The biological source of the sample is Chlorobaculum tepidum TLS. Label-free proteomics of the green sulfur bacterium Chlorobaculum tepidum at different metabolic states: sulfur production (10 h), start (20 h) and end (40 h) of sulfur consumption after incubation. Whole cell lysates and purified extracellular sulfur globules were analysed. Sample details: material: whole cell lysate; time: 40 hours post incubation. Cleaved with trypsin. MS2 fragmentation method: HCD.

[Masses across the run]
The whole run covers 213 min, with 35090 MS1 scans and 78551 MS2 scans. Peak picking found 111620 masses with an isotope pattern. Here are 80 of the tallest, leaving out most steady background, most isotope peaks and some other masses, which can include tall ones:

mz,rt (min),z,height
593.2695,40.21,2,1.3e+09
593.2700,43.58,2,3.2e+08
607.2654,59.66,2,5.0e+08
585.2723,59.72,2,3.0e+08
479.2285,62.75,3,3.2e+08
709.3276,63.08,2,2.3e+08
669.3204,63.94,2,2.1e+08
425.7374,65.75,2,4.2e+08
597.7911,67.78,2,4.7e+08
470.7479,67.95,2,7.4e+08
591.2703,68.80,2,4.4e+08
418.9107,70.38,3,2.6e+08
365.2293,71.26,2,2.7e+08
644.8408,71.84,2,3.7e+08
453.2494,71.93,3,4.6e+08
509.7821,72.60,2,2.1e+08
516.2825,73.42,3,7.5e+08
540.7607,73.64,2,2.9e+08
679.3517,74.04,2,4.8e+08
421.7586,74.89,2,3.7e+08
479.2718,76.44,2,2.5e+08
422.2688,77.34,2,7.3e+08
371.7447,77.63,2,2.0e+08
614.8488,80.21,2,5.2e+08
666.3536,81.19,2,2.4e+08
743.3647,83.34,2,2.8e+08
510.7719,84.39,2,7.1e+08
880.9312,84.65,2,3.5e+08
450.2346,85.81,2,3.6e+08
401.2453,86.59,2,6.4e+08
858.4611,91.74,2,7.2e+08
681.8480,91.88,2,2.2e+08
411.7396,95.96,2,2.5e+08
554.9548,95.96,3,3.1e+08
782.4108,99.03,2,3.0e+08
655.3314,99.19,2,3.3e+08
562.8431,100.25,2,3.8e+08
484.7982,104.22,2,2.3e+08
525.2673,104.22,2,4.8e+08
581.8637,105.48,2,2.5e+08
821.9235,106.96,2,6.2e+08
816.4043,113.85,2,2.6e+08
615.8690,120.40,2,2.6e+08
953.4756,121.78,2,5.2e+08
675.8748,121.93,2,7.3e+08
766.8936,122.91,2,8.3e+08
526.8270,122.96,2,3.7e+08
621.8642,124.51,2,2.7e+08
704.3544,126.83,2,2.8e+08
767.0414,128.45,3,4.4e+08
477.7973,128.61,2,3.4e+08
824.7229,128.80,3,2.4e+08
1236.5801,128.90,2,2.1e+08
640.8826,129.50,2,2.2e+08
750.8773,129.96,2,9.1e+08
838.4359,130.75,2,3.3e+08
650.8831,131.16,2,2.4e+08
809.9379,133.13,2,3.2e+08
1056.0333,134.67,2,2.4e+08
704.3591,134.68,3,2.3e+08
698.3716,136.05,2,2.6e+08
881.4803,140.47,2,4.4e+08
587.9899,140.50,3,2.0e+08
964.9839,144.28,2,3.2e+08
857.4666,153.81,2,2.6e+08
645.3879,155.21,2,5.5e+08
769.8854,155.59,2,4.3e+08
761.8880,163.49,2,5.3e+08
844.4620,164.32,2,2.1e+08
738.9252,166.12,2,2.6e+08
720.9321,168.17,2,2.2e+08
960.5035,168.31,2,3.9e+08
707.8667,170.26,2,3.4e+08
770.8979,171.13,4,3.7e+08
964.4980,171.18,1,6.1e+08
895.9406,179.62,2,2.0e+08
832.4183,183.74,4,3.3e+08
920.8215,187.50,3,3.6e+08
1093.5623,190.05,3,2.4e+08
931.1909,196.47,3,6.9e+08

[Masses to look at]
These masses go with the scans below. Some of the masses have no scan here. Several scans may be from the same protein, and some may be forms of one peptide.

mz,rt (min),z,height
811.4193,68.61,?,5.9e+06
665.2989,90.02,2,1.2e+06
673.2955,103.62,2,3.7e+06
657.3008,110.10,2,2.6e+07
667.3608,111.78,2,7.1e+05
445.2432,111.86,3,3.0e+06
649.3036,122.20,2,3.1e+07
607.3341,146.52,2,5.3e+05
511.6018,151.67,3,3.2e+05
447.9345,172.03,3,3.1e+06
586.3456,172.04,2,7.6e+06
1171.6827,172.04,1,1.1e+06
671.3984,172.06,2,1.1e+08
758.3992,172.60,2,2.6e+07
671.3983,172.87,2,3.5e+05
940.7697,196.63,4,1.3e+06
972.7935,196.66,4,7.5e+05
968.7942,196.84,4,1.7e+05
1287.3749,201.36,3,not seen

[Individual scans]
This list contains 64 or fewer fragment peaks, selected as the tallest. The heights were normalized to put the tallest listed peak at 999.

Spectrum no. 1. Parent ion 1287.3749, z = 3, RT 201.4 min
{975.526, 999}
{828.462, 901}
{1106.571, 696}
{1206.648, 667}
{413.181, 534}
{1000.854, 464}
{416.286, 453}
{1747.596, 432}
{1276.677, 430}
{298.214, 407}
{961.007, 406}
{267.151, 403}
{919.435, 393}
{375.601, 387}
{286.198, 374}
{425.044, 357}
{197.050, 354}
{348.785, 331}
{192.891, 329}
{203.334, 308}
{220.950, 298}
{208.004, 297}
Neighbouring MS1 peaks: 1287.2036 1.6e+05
Suggested sequence: FFPTFLAKDGIGWLIGFALLVYLAVMFPWEIGVK via the M+1 peak
P(correct): 60%
Peak identities:
* 267.15 = a2
* 298.21 = internal-ALL
* 413.18 = internal-PWE
* 416.29 = y4
* 828.46 = y7
* 975.53 = y8
* 1106.57 = y9
* 1276.68 = y11

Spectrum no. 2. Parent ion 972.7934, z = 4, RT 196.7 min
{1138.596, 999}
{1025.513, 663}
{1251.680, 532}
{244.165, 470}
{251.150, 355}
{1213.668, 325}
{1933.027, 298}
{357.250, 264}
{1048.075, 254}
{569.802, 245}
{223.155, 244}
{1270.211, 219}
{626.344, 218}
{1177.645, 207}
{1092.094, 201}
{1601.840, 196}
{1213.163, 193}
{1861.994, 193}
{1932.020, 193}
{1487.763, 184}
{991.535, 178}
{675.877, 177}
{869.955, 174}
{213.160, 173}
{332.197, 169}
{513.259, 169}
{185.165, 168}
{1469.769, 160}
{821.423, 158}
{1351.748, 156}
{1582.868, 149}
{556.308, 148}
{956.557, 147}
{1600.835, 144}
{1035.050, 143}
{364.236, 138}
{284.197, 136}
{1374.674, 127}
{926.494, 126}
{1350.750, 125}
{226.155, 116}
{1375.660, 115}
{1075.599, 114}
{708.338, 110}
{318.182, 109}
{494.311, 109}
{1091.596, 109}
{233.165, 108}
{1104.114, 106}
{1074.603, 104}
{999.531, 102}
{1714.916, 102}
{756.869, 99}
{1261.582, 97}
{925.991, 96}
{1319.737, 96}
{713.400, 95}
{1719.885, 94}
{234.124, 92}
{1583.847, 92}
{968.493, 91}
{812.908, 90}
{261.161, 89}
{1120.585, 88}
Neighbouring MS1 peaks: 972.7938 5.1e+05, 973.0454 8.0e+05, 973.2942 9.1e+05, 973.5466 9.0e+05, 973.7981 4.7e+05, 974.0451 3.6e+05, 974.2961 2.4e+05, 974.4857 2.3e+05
Suggested sequence: KSPM[Oxidation]FTIFGLLVLAFLLINTYRVYDSYVLHLPK
P(correct): 90%
Peak identities:
* 185.17 = internal-LV-CO
* 213.16 = internal-LV
* 223.16 = internal-LH-CO
* 226.16 = y2-H2O
* 233.17 = internal-IF-CO
* 244.17 = y2
* 251.15 = internal-LH
* 261.16 = internal-IF
* 284.20 = internal-GLL
* 318.18 = internal-IFG
* 332.20 = internal-LAF
* 357.25 = y3
* 364.24 = internal-LHL
* 494.31 = y4
* 513.26 = b9(2+)
* 569.80 = b10(2+)
* 626.34 = b11(2+)
* 675.88 = b12(2+)
* 708.34 = b6
* 821.42 = b7
* 956.56 = y8
* 968.49 = b8
* 1025.51 = b9
* 1074.60 = b10-CH4SO
* 1075.60 = b10-CH4SO isotope
* 1104.11 = y18(2+)
* 1120.59 = b10-H2O
* 1138.60 = b10
* 1177.65 = y19(2+)
* 1213.16 = y20(2+)
* 1213.67 = y20(2+) isotope
* 1251.68 = b11
* 1350.75 = b12
* 1351.75 = b12 isotope

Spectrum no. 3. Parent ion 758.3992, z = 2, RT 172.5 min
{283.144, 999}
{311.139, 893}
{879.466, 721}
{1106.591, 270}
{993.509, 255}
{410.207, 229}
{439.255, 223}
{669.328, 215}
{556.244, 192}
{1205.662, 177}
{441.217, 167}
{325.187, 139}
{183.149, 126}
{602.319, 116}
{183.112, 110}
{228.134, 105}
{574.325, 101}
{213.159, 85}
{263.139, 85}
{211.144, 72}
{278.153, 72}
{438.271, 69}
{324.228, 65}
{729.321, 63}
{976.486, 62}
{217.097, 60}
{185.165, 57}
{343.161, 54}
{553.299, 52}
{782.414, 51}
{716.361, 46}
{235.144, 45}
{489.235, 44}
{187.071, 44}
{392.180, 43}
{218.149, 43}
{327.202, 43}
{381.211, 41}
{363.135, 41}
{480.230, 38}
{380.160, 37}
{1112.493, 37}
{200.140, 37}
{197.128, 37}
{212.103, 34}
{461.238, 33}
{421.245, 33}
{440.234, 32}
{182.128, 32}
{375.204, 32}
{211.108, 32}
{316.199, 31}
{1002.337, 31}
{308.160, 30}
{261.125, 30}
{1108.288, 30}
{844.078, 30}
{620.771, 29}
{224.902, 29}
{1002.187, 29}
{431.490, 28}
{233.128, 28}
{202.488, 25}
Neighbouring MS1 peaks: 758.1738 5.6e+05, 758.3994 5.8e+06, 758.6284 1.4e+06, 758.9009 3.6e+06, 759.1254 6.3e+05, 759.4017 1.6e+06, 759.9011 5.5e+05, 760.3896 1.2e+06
Suggested sequence: FYVLNPIIDYMK
P(correct): 99%
Peak identities:
* 183.15 = internal-PI-CO
* 185.17 = internal-VL-CO
* 200.14 = internal-LN-CO
* 211.14 = internal-PI
* 212.10 = internal-NP
* 213.16 = internal-VL
* 228.13 = internal-LN
* 235.14 = internal-YV-CO
* 261.13 = y2-NH3
* 263.14 = internal-YV
* 278.15 = y2
* 283.14 = a2
* 311.14 = b2
* 324.23 = internal-PII
* 325.19 = internal-LNP
* 327.20 = internal-VLN
* 392.18 = internal-IDY
* 410.21 = b3
* 438.27 = internal-LNPI
* 439.26 = internal-PIID
* 440.23 = y7(2+)
* 441.22 = y3
* 556.24 = y4
* 602.32 = internal-PIIDY
* 669.33 = y5
* 782.41 = y6
* 879.47 = y7
* 976.49 = y8-NH3
* 993.51 = y8
* 1106.59 = y9
* 1205.66 = y10

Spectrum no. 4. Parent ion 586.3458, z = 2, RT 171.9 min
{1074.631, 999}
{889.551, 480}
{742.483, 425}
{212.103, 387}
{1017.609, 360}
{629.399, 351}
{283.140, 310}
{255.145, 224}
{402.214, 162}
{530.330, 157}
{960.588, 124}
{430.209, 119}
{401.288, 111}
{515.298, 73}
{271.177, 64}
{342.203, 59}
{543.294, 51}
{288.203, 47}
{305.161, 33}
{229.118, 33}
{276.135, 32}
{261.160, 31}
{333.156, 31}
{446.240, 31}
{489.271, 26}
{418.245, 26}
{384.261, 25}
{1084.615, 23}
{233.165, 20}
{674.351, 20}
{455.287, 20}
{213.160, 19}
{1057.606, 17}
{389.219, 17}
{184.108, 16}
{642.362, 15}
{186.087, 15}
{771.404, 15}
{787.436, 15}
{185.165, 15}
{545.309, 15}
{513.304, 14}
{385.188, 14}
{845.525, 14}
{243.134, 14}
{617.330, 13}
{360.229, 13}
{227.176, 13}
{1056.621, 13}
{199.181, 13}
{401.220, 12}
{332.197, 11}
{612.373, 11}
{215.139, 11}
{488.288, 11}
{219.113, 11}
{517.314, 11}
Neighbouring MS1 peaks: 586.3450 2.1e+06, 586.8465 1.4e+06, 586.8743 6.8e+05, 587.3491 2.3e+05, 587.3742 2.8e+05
Suggested sequence: PGGAFLVEILR
P(correct): 99%
Peak identities:
* 184.11 = a3
* 185.17 = internal-LV-CO
* 186.09 = internal-GGA
* 199.18 = internal-IL-CO
* 212.10 = b3
* 213.16 = internal-LV
* 215.14 = internal-EI-CO
* 219.11 = internal-AF
* 227.18 = internal-IL
* 229.12 = internal-VE
* 233.17 = internal-FL-CO
* 243.13 = internal-EI
* 255.15 = a4
* 261.16 = internal-FL
* 271.18 = y2-NH3
* 276.14 = internal-GAF
* 283.14 = b4
* 288.20 = y2
* 332.20 = internal-AFL
* 333.16 = internal-GGAF
* 342.20 = internal-LVE
* 360.23 = internal-FLV
* 384.26 = y3-NH3
* 389.22 = internal-GAFL
* 401.29 = y3
* 402.21 = a5
* 430.21 = b5
* 455.29 = internal-LVEI
* 489.27 = internal-FLVE
* 513.30 = y4-NH3
* 515.30 = a6
* 530.33 = y4
* 543.29 = b6
* 612.37 = y5-NH3
* 629.40 = y5
* 642.36 = b7
* 742.48 = y6
* 771.40 = b8
* 889.55 = y7
* 960.59 = y8
* 1017.61 = y9
* 1056.62 = y10-H2O
* 1057.61 = y10-NH3
* 1074.63 = y10

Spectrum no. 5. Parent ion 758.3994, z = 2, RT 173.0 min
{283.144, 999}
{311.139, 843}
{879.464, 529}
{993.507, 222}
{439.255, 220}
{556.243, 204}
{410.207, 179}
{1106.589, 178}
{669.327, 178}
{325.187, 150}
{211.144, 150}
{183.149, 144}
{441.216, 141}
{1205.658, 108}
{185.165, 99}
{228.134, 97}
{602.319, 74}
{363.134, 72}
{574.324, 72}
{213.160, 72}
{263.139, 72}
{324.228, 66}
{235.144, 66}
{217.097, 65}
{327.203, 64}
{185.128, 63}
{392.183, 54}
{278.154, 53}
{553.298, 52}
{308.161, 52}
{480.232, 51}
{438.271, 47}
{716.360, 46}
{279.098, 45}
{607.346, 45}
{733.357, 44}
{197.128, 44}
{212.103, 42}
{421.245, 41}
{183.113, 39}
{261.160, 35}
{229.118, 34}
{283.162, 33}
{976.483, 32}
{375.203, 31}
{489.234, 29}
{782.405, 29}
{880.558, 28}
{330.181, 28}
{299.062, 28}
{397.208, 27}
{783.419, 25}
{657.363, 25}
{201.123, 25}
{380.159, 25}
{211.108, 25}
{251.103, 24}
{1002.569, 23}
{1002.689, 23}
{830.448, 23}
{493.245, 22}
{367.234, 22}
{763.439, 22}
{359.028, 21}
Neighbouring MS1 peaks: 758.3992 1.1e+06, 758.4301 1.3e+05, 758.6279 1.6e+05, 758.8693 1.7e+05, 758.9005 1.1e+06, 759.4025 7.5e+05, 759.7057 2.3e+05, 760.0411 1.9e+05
Same precursor as scan 3. The peaks in common include scan 3's y3, y4, y5, y6, y7, y8, y9 and y10.
Suggested sequence: FYVLNPIIDYMK
P(correct): 99%
Peak identities:
* 183.15 = internal-PI-CO
* 185.17 = internal-VL-CO
* 201.12 = internal-ID-CO
* 211.14 = internal-PI
* 212.10 = internal-NP
* 213.16 = internal-VL
* 228.13 = internal-LN
* 229.12 = internal-ID
* 235.14 = internal-YV-CO
* 251.10 = internal-DY-CO
* 263.14 = internal-YV
* 278.15 = y2
* 279.10 = internal-DY
* 283.14 = a2
* 311.14 = b2
* 324.23 = internal-PII
* 325.19 = internal-LNP
* 327.20 = internal-VLN
* 392.18 = internal-IDY
* 410.21 = b3
* 438.27 = internal-LNPI
* 439.26 = internal-PIID
* 441.22 = y3
* 556.24 = y4
* 602.32 = internal-PIIDY
* 669.33 = y5
* 733.36 = internal-PIIDYM
* 782.41 = y6
* 830.45 = b7-NH3
* 879.46 = y7
* 976.48 = y8-NH3
* 993.51 = y8
* 1106.59 = y9
* 1205.66 = y10

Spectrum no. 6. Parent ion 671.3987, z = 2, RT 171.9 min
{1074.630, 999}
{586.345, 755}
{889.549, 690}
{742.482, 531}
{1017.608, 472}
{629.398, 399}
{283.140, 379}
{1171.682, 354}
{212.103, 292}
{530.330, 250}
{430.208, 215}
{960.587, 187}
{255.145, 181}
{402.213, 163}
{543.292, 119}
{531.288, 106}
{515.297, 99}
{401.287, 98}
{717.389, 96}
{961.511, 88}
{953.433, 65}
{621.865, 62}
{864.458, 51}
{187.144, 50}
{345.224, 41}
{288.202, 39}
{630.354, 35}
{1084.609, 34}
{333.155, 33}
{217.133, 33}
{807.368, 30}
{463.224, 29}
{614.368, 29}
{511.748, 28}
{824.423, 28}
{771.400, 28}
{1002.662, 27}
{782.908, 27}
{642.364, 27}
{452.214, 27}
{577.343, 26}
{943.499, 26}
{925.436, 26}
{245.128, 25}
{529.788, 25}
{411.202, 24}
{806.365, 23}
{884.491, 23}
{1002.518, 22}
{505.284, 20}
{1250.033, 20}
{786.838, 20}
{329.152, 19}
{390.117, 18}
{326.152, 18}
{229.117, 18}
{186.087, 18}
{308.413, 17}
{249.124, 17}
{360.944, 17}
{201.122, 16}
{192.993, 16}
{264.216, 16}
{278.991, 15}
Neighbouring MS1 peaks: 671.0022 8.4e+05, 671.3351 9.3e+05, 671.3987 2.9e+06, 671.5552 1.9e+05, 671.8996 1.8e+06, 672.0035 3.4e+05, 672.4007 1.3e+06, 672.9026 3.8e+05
Relative to scan 4, the neutral mass is about 170.11 Da heavier. The two peak together, so the shorter may have broken off the longer in the ion source. Recurring here: scan 4's y3, y4, y5, y6, y7, y8, y9 and y10.
Suggested sequence: VAPGGAFLVEILR
P(correct): 99%
Peak identities:
* 186.09 = internal-GGA
* 201.12 = internal-VE-CO
* 212.10 = internal-PGG
* 229.12 = internal-VE
* 283.14 = internal-APGG
* 288.20 = y2
* 333.16 = internal-GGAF
* 401.29 = y3
* 430.21 = internal-PGGAF
* 530.33 = y4
* 543.29 = internal-PGGAFL
* 577.34 = y11-H2O(2+)
* 586.35 = y11(2+)
* 621.87 = y12(2+)
* 629.40 = y5
* 742.48 = y6
* 889.55 = y7
* 960.59 = y8
* 1017.61 = y9
* 1074.63 = y10
* 1171.68 = y11
Further peaks fit a co-eluting peptide: FMLHYNFPPFSVGEIGR (3+), giving y3 345.22, y5 531.29, y6 630.35, y7 717.39, b6 806.37, y8 864.46, b7 953.43, y9 961.51

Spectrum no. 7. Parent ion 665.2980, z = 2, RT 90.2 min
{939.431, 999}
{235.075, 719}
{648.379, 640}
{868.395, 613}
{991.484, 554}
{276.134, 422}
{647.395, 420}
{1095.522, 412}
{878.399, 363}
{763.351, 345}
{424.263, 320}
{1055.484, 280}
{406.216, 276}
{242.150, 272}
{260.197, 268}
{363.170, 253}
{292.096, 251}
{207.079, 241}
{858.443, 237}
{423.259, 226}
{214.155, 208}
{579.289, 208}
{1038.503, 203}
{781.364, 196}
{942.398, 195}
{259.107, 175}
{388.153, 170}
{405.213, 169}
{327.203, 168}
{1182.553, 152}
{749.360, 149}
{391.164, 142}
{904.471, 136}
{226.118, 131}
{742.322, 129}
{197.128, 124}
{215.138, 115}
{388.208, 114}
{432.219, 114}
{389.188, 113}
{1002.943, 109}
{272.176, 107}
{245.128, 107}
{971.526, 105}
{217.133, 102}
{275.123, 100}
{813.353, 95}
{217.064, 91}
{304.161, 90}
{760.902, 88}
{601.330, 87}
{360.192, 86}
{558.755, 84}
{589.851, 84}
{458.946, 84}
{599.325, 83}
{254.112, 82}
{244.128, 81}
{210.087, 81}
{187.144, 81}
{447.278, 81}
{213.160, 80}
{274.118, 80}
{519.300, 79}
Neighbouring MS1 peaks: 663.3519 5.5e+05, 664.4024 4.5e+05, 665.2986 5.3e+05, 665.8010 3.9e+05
Suggested sequence: M[Oxidation]SGVASW[Oxidation]FQER
P(correct): 90%
Peak identities:
* 207.08 = a2
* 217.06 = b2-H2O
* 226.12 = internal-SGV-H2O
* 235.08 = b2
* 244.13 = internal-SGV
* 292.10 = b3
* 304.16 = y2
* 363.17 = a4
* 391.16 = b4
* 432.22 = y3
* 579.29 = y4
* 763.35 = y5-H2O
* 781.36 = y5
* 868.40 = y6
* 939.43 = y7
* 1038.50 = y8
* 1095.52 = y9
* 1182.55 = y10

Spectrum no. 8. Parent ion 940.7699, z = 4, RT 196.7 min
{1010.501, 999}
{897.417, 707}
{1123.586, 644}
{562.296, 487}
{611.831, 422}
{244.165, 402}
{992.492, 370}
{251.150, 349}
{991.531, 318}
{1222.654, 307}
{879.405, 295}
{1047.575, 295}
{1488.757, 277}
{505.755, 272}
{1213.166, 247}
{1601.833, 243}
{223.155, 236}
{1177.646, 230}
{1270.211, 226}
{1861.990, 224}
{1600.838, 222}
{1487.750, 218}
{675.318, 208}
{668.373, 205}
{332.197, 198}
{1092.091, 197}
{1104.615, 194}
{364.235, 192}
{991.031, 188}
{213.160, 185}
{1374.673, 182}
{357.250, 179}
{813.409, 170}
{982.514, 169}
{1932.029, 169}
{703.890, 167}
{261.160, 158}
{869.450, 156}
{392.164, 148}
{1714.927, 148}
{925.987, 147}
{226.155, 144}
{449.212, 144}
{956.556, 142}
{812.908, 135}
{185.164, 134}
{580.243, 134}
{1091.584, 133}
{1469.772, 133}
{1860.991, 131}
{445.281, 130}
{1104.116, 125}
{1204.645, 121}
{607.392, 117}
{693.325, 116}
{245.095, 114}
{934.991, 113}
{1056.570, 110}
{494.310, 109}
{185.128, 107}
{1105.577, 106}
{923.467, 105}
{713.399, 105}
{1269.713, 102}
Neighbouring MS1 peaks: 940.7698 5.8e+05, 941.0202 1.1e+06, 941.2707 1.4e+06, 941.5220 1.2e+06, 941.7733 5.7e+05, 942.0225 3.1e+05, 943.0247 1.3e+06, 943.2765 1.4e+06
Suggested sequence: PSM[Oxidation]FTIFGLLVLAFLLINTYRVYDSYVLHLPK
P(correct): 45%
Alternatives: SPM[Oxidation]FTIFGLLVLAFLLINTYRVYDSYVLHLPK, 30%
The peaks leave doubt about the order of one residue pair.
Peak identities, assuming the first:
* 185.13 = internal-LA
* 185.16 = internal-LV-CO
* 213.16 = internal-LV
* 223.16 = internal-LH-CO
* 226.16 = y2-H2O
* 244.17 = y2
* 251.15 = internal-LH
* 261.16 = internal-IF
* 332.20 = internal-LAF
* 357.25 = y3
* 364.24 = internal-LHL
* 445.28 = internal-LAFL
* 494.31 = y4
* 580.24 = b5
* 607.39 = y5
* 675.32 = b6-H2O
* 693.33 = b6
* 879.41 = b8-H2O
* 897.42 = b8
* 956.56 = y8
* 982.51 = y16-NH3(2+)
* 991.03 = y16(2+)
* 991.53 = y16(2+) isotope
* 992.49 = b9-H2O
* 1010.50 = b9
* 1047.58 = y17(2+)
* 1104.12 = y18(2+)
* 1104.62 = y18(2+) isotope
* 1105.58 = b10-H2O
* 1123.59 = b10
* 1177.65 = y19(2+)
* 1204.65 = b11-H2O
* 1213.17 = y20(2+)
* 1222.65 = b11
* 1269.71 = y21(2+)
* 1270.21 = y21(2+) isotope

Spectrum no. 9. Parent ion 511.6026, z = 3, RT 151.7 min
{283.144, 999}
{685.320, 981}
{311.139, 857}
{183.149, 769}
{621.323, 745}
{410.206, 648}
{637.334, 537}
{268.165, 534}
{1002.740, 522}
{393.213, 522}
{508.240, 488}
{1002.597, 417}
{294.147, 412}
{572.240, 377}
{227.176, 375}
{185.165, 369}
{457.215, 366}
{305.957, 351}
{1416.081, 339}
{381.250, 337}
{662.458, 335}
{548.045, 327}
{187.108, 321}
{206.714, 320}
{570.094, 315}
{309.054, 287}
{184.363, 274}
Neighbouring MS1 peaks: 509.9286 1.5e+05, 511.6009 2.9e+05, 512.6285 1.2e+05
Suggested sequence: FYVLNPIIDYM[Oxidation]K via the M+1 peak
P(correct): 99%
Peak identities:
* 283.14 = a2
* 294.15 = y2
* 311.14 = b2
* 393.21 = y3-CH4SO
* 410.21 = b3
* 457.22 = y3
* 508.24 = y4-CH4SO
* 572.24 = y4
* 621.32 = y5-CH4SO
* 637.33 = b5
* 685.32 = y5

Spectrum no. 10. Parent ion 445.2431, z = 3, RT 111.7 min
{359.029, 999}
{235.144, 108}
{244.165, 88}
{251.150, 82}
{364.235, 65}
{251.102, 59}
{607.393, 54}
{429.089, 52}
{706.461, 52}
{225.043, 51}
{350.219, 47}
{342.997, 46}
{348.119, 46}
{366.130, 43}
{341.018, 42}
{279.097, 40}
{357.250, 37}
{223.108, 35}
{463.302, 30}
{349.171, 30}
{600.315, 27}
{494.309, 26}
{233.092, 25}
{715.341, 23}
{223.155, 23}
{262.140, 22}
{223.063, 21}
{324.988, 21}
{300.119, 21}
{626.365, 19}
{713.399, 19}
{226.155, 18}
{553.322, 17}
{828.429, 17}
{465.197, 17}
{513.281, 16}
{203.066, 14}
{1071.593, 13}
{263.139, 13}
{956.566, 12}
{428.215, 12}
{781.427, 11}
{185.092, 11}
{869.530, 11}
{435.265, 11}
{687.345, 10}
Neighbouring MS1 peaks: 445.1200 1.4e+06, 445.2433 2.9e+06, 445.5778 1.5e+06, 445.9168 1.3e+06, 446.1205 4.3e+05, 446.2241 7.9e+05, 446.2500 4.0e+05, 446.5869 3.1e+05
Relative to scan 2, this peptide measures about 2554.44 Da lighter. Recurring here: scan 2's y2, y3, y4 and y8.
Suggested sequence: VYDSYVLHLPK
P(correct): 99%
Peak identities:
* 226.16 = y2-H2O
* 235.14 = a2
* 244.17 = y2
* 263.14 = b2
* 357.25 = y3
* 435.27 = y7(2+)
* 465.20 = b4
* 494.31 = y4
* 607.39 = y5
* 706.46 = y6
* 869.53 = y7
* 956.57 = y8
* 1071.59 = y9

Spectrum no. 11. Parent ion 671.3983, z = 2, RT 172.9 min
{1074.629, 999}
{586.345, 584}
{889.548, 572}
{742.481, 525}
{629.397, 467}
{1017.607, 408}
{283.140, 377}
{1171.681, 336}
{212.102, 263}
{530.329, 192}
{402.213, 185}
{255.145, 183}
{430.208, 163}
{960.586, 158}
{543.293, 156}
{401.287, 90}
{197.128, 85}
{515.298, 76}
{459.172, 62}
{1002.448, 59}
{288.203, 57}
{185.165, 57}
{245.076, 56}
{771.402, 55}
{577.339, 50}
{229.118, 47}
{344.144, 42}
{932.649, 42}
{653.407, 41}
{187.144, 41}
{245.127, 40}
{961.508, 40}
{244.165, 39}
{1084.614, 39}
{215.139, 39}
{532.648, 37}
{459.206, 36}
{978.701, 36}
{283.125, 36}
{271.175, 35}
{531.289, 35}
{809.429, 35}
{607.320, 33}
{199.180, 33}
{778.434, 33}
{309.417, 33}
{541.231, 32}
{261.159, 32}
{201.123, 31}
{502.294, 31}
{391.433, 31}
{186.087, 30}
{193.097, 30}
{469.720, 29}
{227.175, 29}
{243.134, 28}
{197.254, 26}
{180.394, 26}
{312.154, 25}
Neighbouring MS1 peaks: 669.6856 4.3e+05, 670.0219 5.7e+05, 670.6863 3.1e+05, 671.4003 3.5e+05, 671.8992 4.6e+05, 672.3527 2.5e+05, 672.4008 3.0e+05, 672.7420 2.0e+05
Same precursor as scan 6. Recurring here: that scan's y5, y6, y7, y8, y9, y10, y11 and y11(2+).
Suggested sequence: VAPGGAFLVEILR
P(correct): 99%
Peak identities:
* 186.09 = internal-GGA
* 199.18 = internal-IL-CO
* 201.12 = internal-VE-CO
* 212.10 = internal-PGG
* 215.14 = internal-EI-CO
* 227.18 = internal-IL
* 229.12 = internal-VE
* 243.13 = internal-EI
* 261.16 = internal-FL
* 271.18 = y2-NH3
* 283.14 = internal-APGG
* 288.20 = y2
* 401.29 = y3
* 430.21 = internal-PGGAF
* 530.33 = y4
* 543.29 = internal-PGGAFL
* 577.34 = y11-H2O(2+)
* 586.35 = y11(2+)
* 629.40 = y5
* 742.48 = y6
* 889.55 = y7
* 960.59 = y8
* 1017.61 = y9
* 1074.63 = y10
* 1171.68 = y11

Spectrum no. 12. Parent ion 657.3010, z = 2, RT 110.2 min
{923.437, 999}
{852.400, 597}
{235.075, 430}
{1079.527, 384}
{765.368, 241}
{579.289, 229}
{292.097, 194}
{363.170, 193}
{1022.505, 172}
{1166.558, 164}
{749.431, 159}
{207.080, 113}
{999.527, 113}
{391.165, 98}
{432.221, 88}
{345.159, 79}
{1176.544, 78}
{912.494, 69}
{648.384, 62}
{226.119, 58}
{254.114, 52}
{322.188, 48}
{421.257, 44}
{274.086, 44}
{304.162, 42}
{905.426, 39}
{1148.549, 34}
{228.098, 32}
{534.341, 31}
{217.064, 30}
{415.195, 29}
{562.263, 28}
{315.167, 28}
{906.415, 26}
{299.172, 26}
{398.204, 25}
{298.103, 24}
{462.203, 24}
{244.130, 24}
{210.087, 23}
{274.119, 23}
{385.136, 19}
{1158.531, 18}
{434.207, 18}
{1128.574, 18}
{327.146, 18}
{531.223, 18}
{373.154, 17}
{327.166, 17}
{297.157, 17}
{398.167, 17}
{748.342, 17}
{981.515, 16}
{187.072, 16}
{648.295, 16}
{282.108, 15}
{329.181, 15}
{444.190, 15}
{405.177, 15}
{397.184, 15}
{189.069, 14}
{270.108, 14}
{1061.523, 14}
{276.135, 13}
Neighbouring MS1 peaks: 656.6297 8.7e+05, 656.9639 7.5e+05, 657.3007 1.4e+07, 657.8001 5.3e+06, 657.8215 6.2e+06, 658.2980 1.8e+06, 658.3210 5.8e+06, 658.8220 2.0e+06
Against scan 7, the neutral mass is about 15.99 Da lighter. The peaks in common include scan 7's b2, b3, b4, y2, y3 and y4. Moved by the same mass: that scan's y5 to 765.37, y6 to 852.40, y7 to 923.44, y8 to 1022.51, y9 to 1079.53.
Suggested sequence: M[Oxidation]SGVASWFQER
P(correct): 99%
Peak identities:
* 207.08 = a2
* 217.06 = b2-H2O
* 226.12 = internal-SGV-H2O
* 228.10 = b3-CH4SO
* 235.08 = b2
* 244.13 = internal-SGV
* 274.09 = b3-H2O
* 274.12 = internal-SW
* 276.14 = internal-FQ
* 292.10 = b3
* 304.16 = y2
* 315.17 = internal-SGVA
* 327.15 = internal-ASW-H2O
* 327.17 = b4-CH4SO
* 345.16 = internal-ASW
* 363.17 = a4
* 373.15 = b4-H2O
* 391.17 = b4
* 398.20 = b5-CH4SO
* 405.18 = internal-FQE
* 415.20 = y3-NH3
* 432.22 = y3
* 434.21 = a5
* 444.19 = b5-H2O
* 462.20 = b5
* 531.22 = b6-H2O
* 562.26 = y4-NH3
* 579.29 = y4
* 648.30 = p-H2O(2+)
* 748.34 = y5-NH3
* 765.37 = y5
* 852.40 = y6
* 905.43 = y7-H2O
* 906.42 = y7-NH3
* 923.44 = y7
* 1022.51 = y8
* 1061.52 = y9-H2O
* 1079.53 = y9
* 1148.55 = y10-H2O
* 1166.56 = y10
Further peaks fit a co-eluting peptide: EGESYTNLVFR (2+), giving b2 187.07, y2 322.19, y3 421.26, y4 534.34, y5 648.38, y6 749.43, y7 912.49, y8 999.53, y9 1128.57

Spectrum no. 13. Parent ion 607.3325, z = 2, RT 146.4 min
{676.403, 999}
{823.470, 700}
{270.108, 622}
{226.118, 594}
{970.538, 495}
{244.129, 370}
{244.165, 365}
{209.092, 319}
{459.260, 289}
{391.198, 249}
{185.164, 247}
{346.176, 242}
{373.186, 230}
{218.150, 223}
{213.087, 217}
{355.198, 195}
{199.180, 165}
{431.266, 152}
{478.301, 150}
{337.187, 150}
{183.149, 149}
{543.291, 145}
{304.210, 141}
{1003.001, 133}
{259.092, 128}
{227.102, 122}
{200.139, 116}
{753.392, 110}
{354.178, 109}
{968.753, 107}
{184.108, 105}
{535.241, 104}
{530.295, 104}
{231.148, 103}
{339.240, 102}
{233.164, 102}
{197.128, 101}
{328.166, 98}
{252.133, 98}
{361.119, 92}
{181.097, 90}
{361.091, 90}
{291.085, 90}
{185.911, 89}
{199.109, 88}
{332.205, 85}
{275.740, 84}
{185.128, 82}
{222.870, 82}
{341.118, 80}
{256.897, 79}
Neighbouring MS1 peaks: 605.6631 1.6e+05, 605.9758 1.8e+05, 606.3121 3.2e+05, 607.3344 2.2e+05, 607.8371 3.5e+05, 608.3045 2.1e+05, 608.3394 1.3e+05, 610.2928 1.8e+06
Suggested sequence: DKFFPTFLAK
P(correct): 99%
Peak identities:
* 181.10 = internal-PT-H2O
* 185.13 = internal-LA
* 199.11 = internal-PT
* 200.14 = y2-H2O
* 218.15 = y2
* 226.12 = b2-H2O
* 227.10 = b2-NH3
* 244.13 = b2
* 328.17 = internal-FPT-H2O
* 346.18 = internal-FPT
* 373.19 = b3-H2O
* 391.20 = b3
* 459.26 = internal-PTFL
* 478.30 = y4
* 530.30 = internal-PTFLA
* 676.40 = y6
* 823.47 = y7
* 970.54 = y8

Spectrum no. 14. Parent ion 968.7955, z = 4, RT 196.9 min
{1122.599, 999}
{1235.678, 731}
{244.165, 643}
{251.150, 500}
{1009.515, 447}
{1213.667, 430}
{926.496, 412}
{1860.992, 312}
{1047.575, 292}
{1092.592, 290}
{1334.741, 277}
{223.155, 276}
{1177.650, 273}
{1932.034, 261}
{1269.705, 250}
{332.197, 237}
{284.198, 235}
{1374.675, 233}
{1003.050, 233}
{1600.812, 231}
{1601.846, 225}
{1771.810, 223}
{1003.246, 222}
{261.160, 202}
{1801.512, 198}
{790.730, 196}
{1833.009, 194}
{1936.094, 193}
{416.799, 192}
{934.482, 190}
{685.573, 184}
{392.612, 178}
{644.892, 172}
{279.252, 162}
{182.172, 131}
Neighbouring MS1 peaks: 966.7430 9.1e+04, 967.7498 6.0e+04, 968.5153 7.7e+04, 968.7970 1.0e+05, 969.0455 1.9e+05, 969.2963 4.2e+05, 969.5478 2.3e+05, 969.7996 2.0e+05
Relative to scan 2, this peptide measures about 15.99 Da lighter. Shared peaks include that scan's y2 and y19(2+). Shifted by that mass: scan 2's b9 to 1009.52, b10 to 1122.60, b11 to 1235.68, b12 to 1334.74.
Suggested sequence: KSPMFTIFGLLVLAFLLINTYRVYDSYVLHLPK
P(correct): 90%
Peak identities:
* 244.17 = y2
* 284.20 = internal-GLL
* 332.20 = internal-LAF
* 934.48 = y15(2+)
* 1009.52 = b9
* 1047.58 = y17(2+)
* 1122.60 = b10
* 1177.65 = y19(2+)
* 1235.68 = b11
* 1269.71 = y21(2+)
* 1334.74 = b12

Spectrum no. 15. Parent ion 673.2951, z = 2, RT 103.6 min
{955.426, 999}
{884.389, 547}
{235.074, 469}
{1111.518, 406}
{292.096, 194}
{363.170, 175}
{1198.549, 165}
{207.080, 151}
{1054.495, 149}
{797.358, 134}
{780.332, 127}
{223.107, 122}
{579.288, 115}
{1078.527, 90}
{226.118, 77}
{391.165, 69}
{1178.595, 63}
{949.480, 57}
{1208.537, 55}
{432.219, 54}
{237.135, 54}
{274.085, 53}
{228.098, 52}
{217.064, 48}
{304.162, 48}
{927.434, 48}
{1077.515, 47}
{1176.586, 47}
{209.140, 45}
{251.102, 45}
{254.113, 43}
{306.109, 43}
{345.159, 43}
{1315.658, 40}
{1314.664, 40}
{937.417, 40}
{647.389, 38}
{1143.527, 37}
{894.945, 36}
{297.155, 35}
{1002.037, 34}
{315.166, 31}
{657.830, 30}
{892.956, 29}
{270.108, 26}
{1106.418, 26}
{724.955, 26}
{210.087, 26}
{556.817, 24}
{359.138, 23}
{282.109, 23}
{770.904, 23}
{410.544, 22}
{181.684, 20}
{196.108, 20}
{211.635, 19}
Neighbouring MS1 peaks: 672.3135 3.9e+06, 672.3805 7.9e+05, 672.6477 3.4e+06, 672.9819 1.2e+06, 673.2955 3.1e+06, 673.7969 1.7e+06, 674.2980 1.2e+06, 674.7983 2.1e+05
Against scan 7, this peptide measures about 15.99 Da heavier. The peaks in common include that scan's b2, b3, b4, y2, y3 and y4. Moved by the same mass: that scan's y5 to 797.36, y6 to 884.39, y7 to 955.43, y8 to 1054.50, y9 to 1111.52.
Suggested sequence: M[Oxidation]SGVASW[Dioxidation]FQER
P(correct): 90%
Peak identities:
* 207.08 = a2
* 217.06 = b2-H2O
* 228.10 = b3-CH4SO
* 235.07 = b2
* 274.09 = b3-H2O
* 292.10 = b3
* 304.16 = y2
* 306.11 = internal-SW[Dioxidation]
* 315.17 = internal-SGVA
* 363.17 = a4
* 391.17 = b4
* 432.22 = y3
* 579.29 = y4
* 780.33 = y5-NH3
* 797.36 = y5
* 884.39 = y6
* 937.42 = y7-H2O
* 955.43 = y7
* 1054.50 = y8
* 1111.52 = y9
* 1198.55 = y10

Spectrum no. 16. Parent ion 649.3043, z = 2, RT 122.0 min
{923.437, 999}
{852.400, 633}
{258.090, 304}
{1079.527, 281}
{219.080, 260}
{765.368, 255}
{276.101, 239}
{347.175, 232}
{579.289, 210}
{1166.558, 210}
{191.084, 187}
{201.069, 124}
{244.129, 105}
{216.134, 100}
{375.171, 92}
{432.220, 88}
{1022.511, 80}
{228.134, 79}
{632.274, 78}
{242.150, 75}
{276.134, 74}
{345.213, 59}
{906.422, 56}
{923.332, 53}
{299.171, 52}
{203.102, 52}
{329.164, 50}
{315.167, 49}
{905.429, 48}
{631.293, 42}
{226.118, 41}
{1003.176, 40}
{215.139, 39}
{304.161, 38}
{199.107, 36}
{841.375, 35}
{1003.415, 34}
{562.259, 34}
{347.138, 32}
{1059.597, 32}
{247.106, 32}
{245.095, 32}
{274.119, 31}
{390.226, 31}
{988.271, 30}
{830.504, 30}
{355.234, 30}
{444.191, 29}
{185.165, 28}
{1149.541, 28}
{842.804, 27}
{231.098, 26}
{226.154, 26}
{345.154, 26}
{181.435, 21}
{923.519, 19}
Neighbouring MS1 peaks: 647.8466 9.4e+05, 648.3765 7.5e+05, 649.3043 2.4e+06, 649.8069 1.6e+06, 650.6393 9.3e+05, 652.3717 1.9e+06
Compared with scan 12, the neutral mass is about 15.99 Da lighter. Shared peaks include that scan's y3, y4, y5, y6, y7, y8, y9 and y10. Shifted by that mass: that scan's b2 to 219.08, b3 to 276.10, b4 to 375.17.
Suggested sequence: MSGVASWFQER
P(correct): 99%
Peak identities:
* 191.08 = a2
* 201.07 = b2-H2O
* 219.08 = b2
* 226.12 = internal-SGV-H2O
* 228.13 = internal-GVA
* 244.13 = internal-SGV
* 258.09 = b3-H2O
* 274.12 = internal-SW
* 276.10 = b3
* 276.13 = internal-FQ
* 304.16 = y2
* 315.17 = internal-SGVA
* 345.15 = internal-ASW
* 347.18 = a4
* 375.17 = b4
* 432.22 = y3
* 562.26 = y4-NH3
* 579.29 = y4
* 765.37 = y5
* 852.40 = y6
* 905.43 = y7-H2O
* 923.44 = y7
* 1022.51 = y8
* 1079.53 = y9
* 1149.54 = y10-NH3
* 1166.56 = y10

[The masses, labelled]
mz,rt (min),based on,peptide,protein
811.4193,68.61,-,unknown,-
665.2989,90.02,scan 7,M[Oxidation]SGVASW[Oxidation]FQER,petB
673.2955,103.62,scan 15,M[Oxidation]SGVASW[Dioxidation]FQER,petB
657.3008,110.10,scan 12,M[Oxidation]SGVASWFQER,petB
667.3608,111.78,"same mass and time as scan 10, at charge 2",VYDSYVLHLPK,petB
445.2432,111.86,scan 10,VYDSYVLHLPK,petB
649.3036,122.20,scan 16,MSGVASWFQER,petB
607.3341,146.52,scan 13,DKFFPTFLAK,petB
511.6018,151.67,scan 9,FYVLNPIIDYM[Oxidation]K via the M+1 peak,petB
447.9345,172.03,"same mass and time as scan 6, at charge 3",VAPGGAFLVEILR,petB
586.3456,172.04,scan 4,PGGAFLVEILR,petB
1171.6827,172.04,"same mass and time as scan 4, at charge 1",PGGAFLVEILR,petB
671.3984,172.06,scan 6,VAPGGAFLVEILR,petB
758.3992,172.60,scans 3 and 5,FYVLNPIIDYMK,petB
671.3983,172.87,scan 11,VAPGGAFLVEILR,petB
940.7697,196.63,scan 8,PSM[Oxidation]FTIFGLLVLAFLLINTYRVYDSYVLHLPK (only a guess),-
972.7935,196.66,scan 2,KSPM[Oxidation]FTIFGLLVLAFLLINTYRVYDSYVLHLPK,petB
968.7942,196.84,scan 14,KSPMFTIFGLLVLAFLLINTYRVYDSYVLHLPK,petB
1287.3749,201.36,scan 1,FFPTFLAKDGIGWLIGFALLVYLAVMFPWEIGVK via the M+1 peak (uncertain),"petB, if the peptide is right"

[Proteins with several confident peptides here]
- Scans 2, 3, 4, 5, 6, 7, 9, 10, 11, 12, 13, 14, 15 and 16: 7 peptides of Cytochrome bc complex cytochrome b subunit (petB, Q9F721). These scans cover residues 72-94, 230-242, 299-308 and 396-428 of its 428 residues. Scan 1 may belong here too.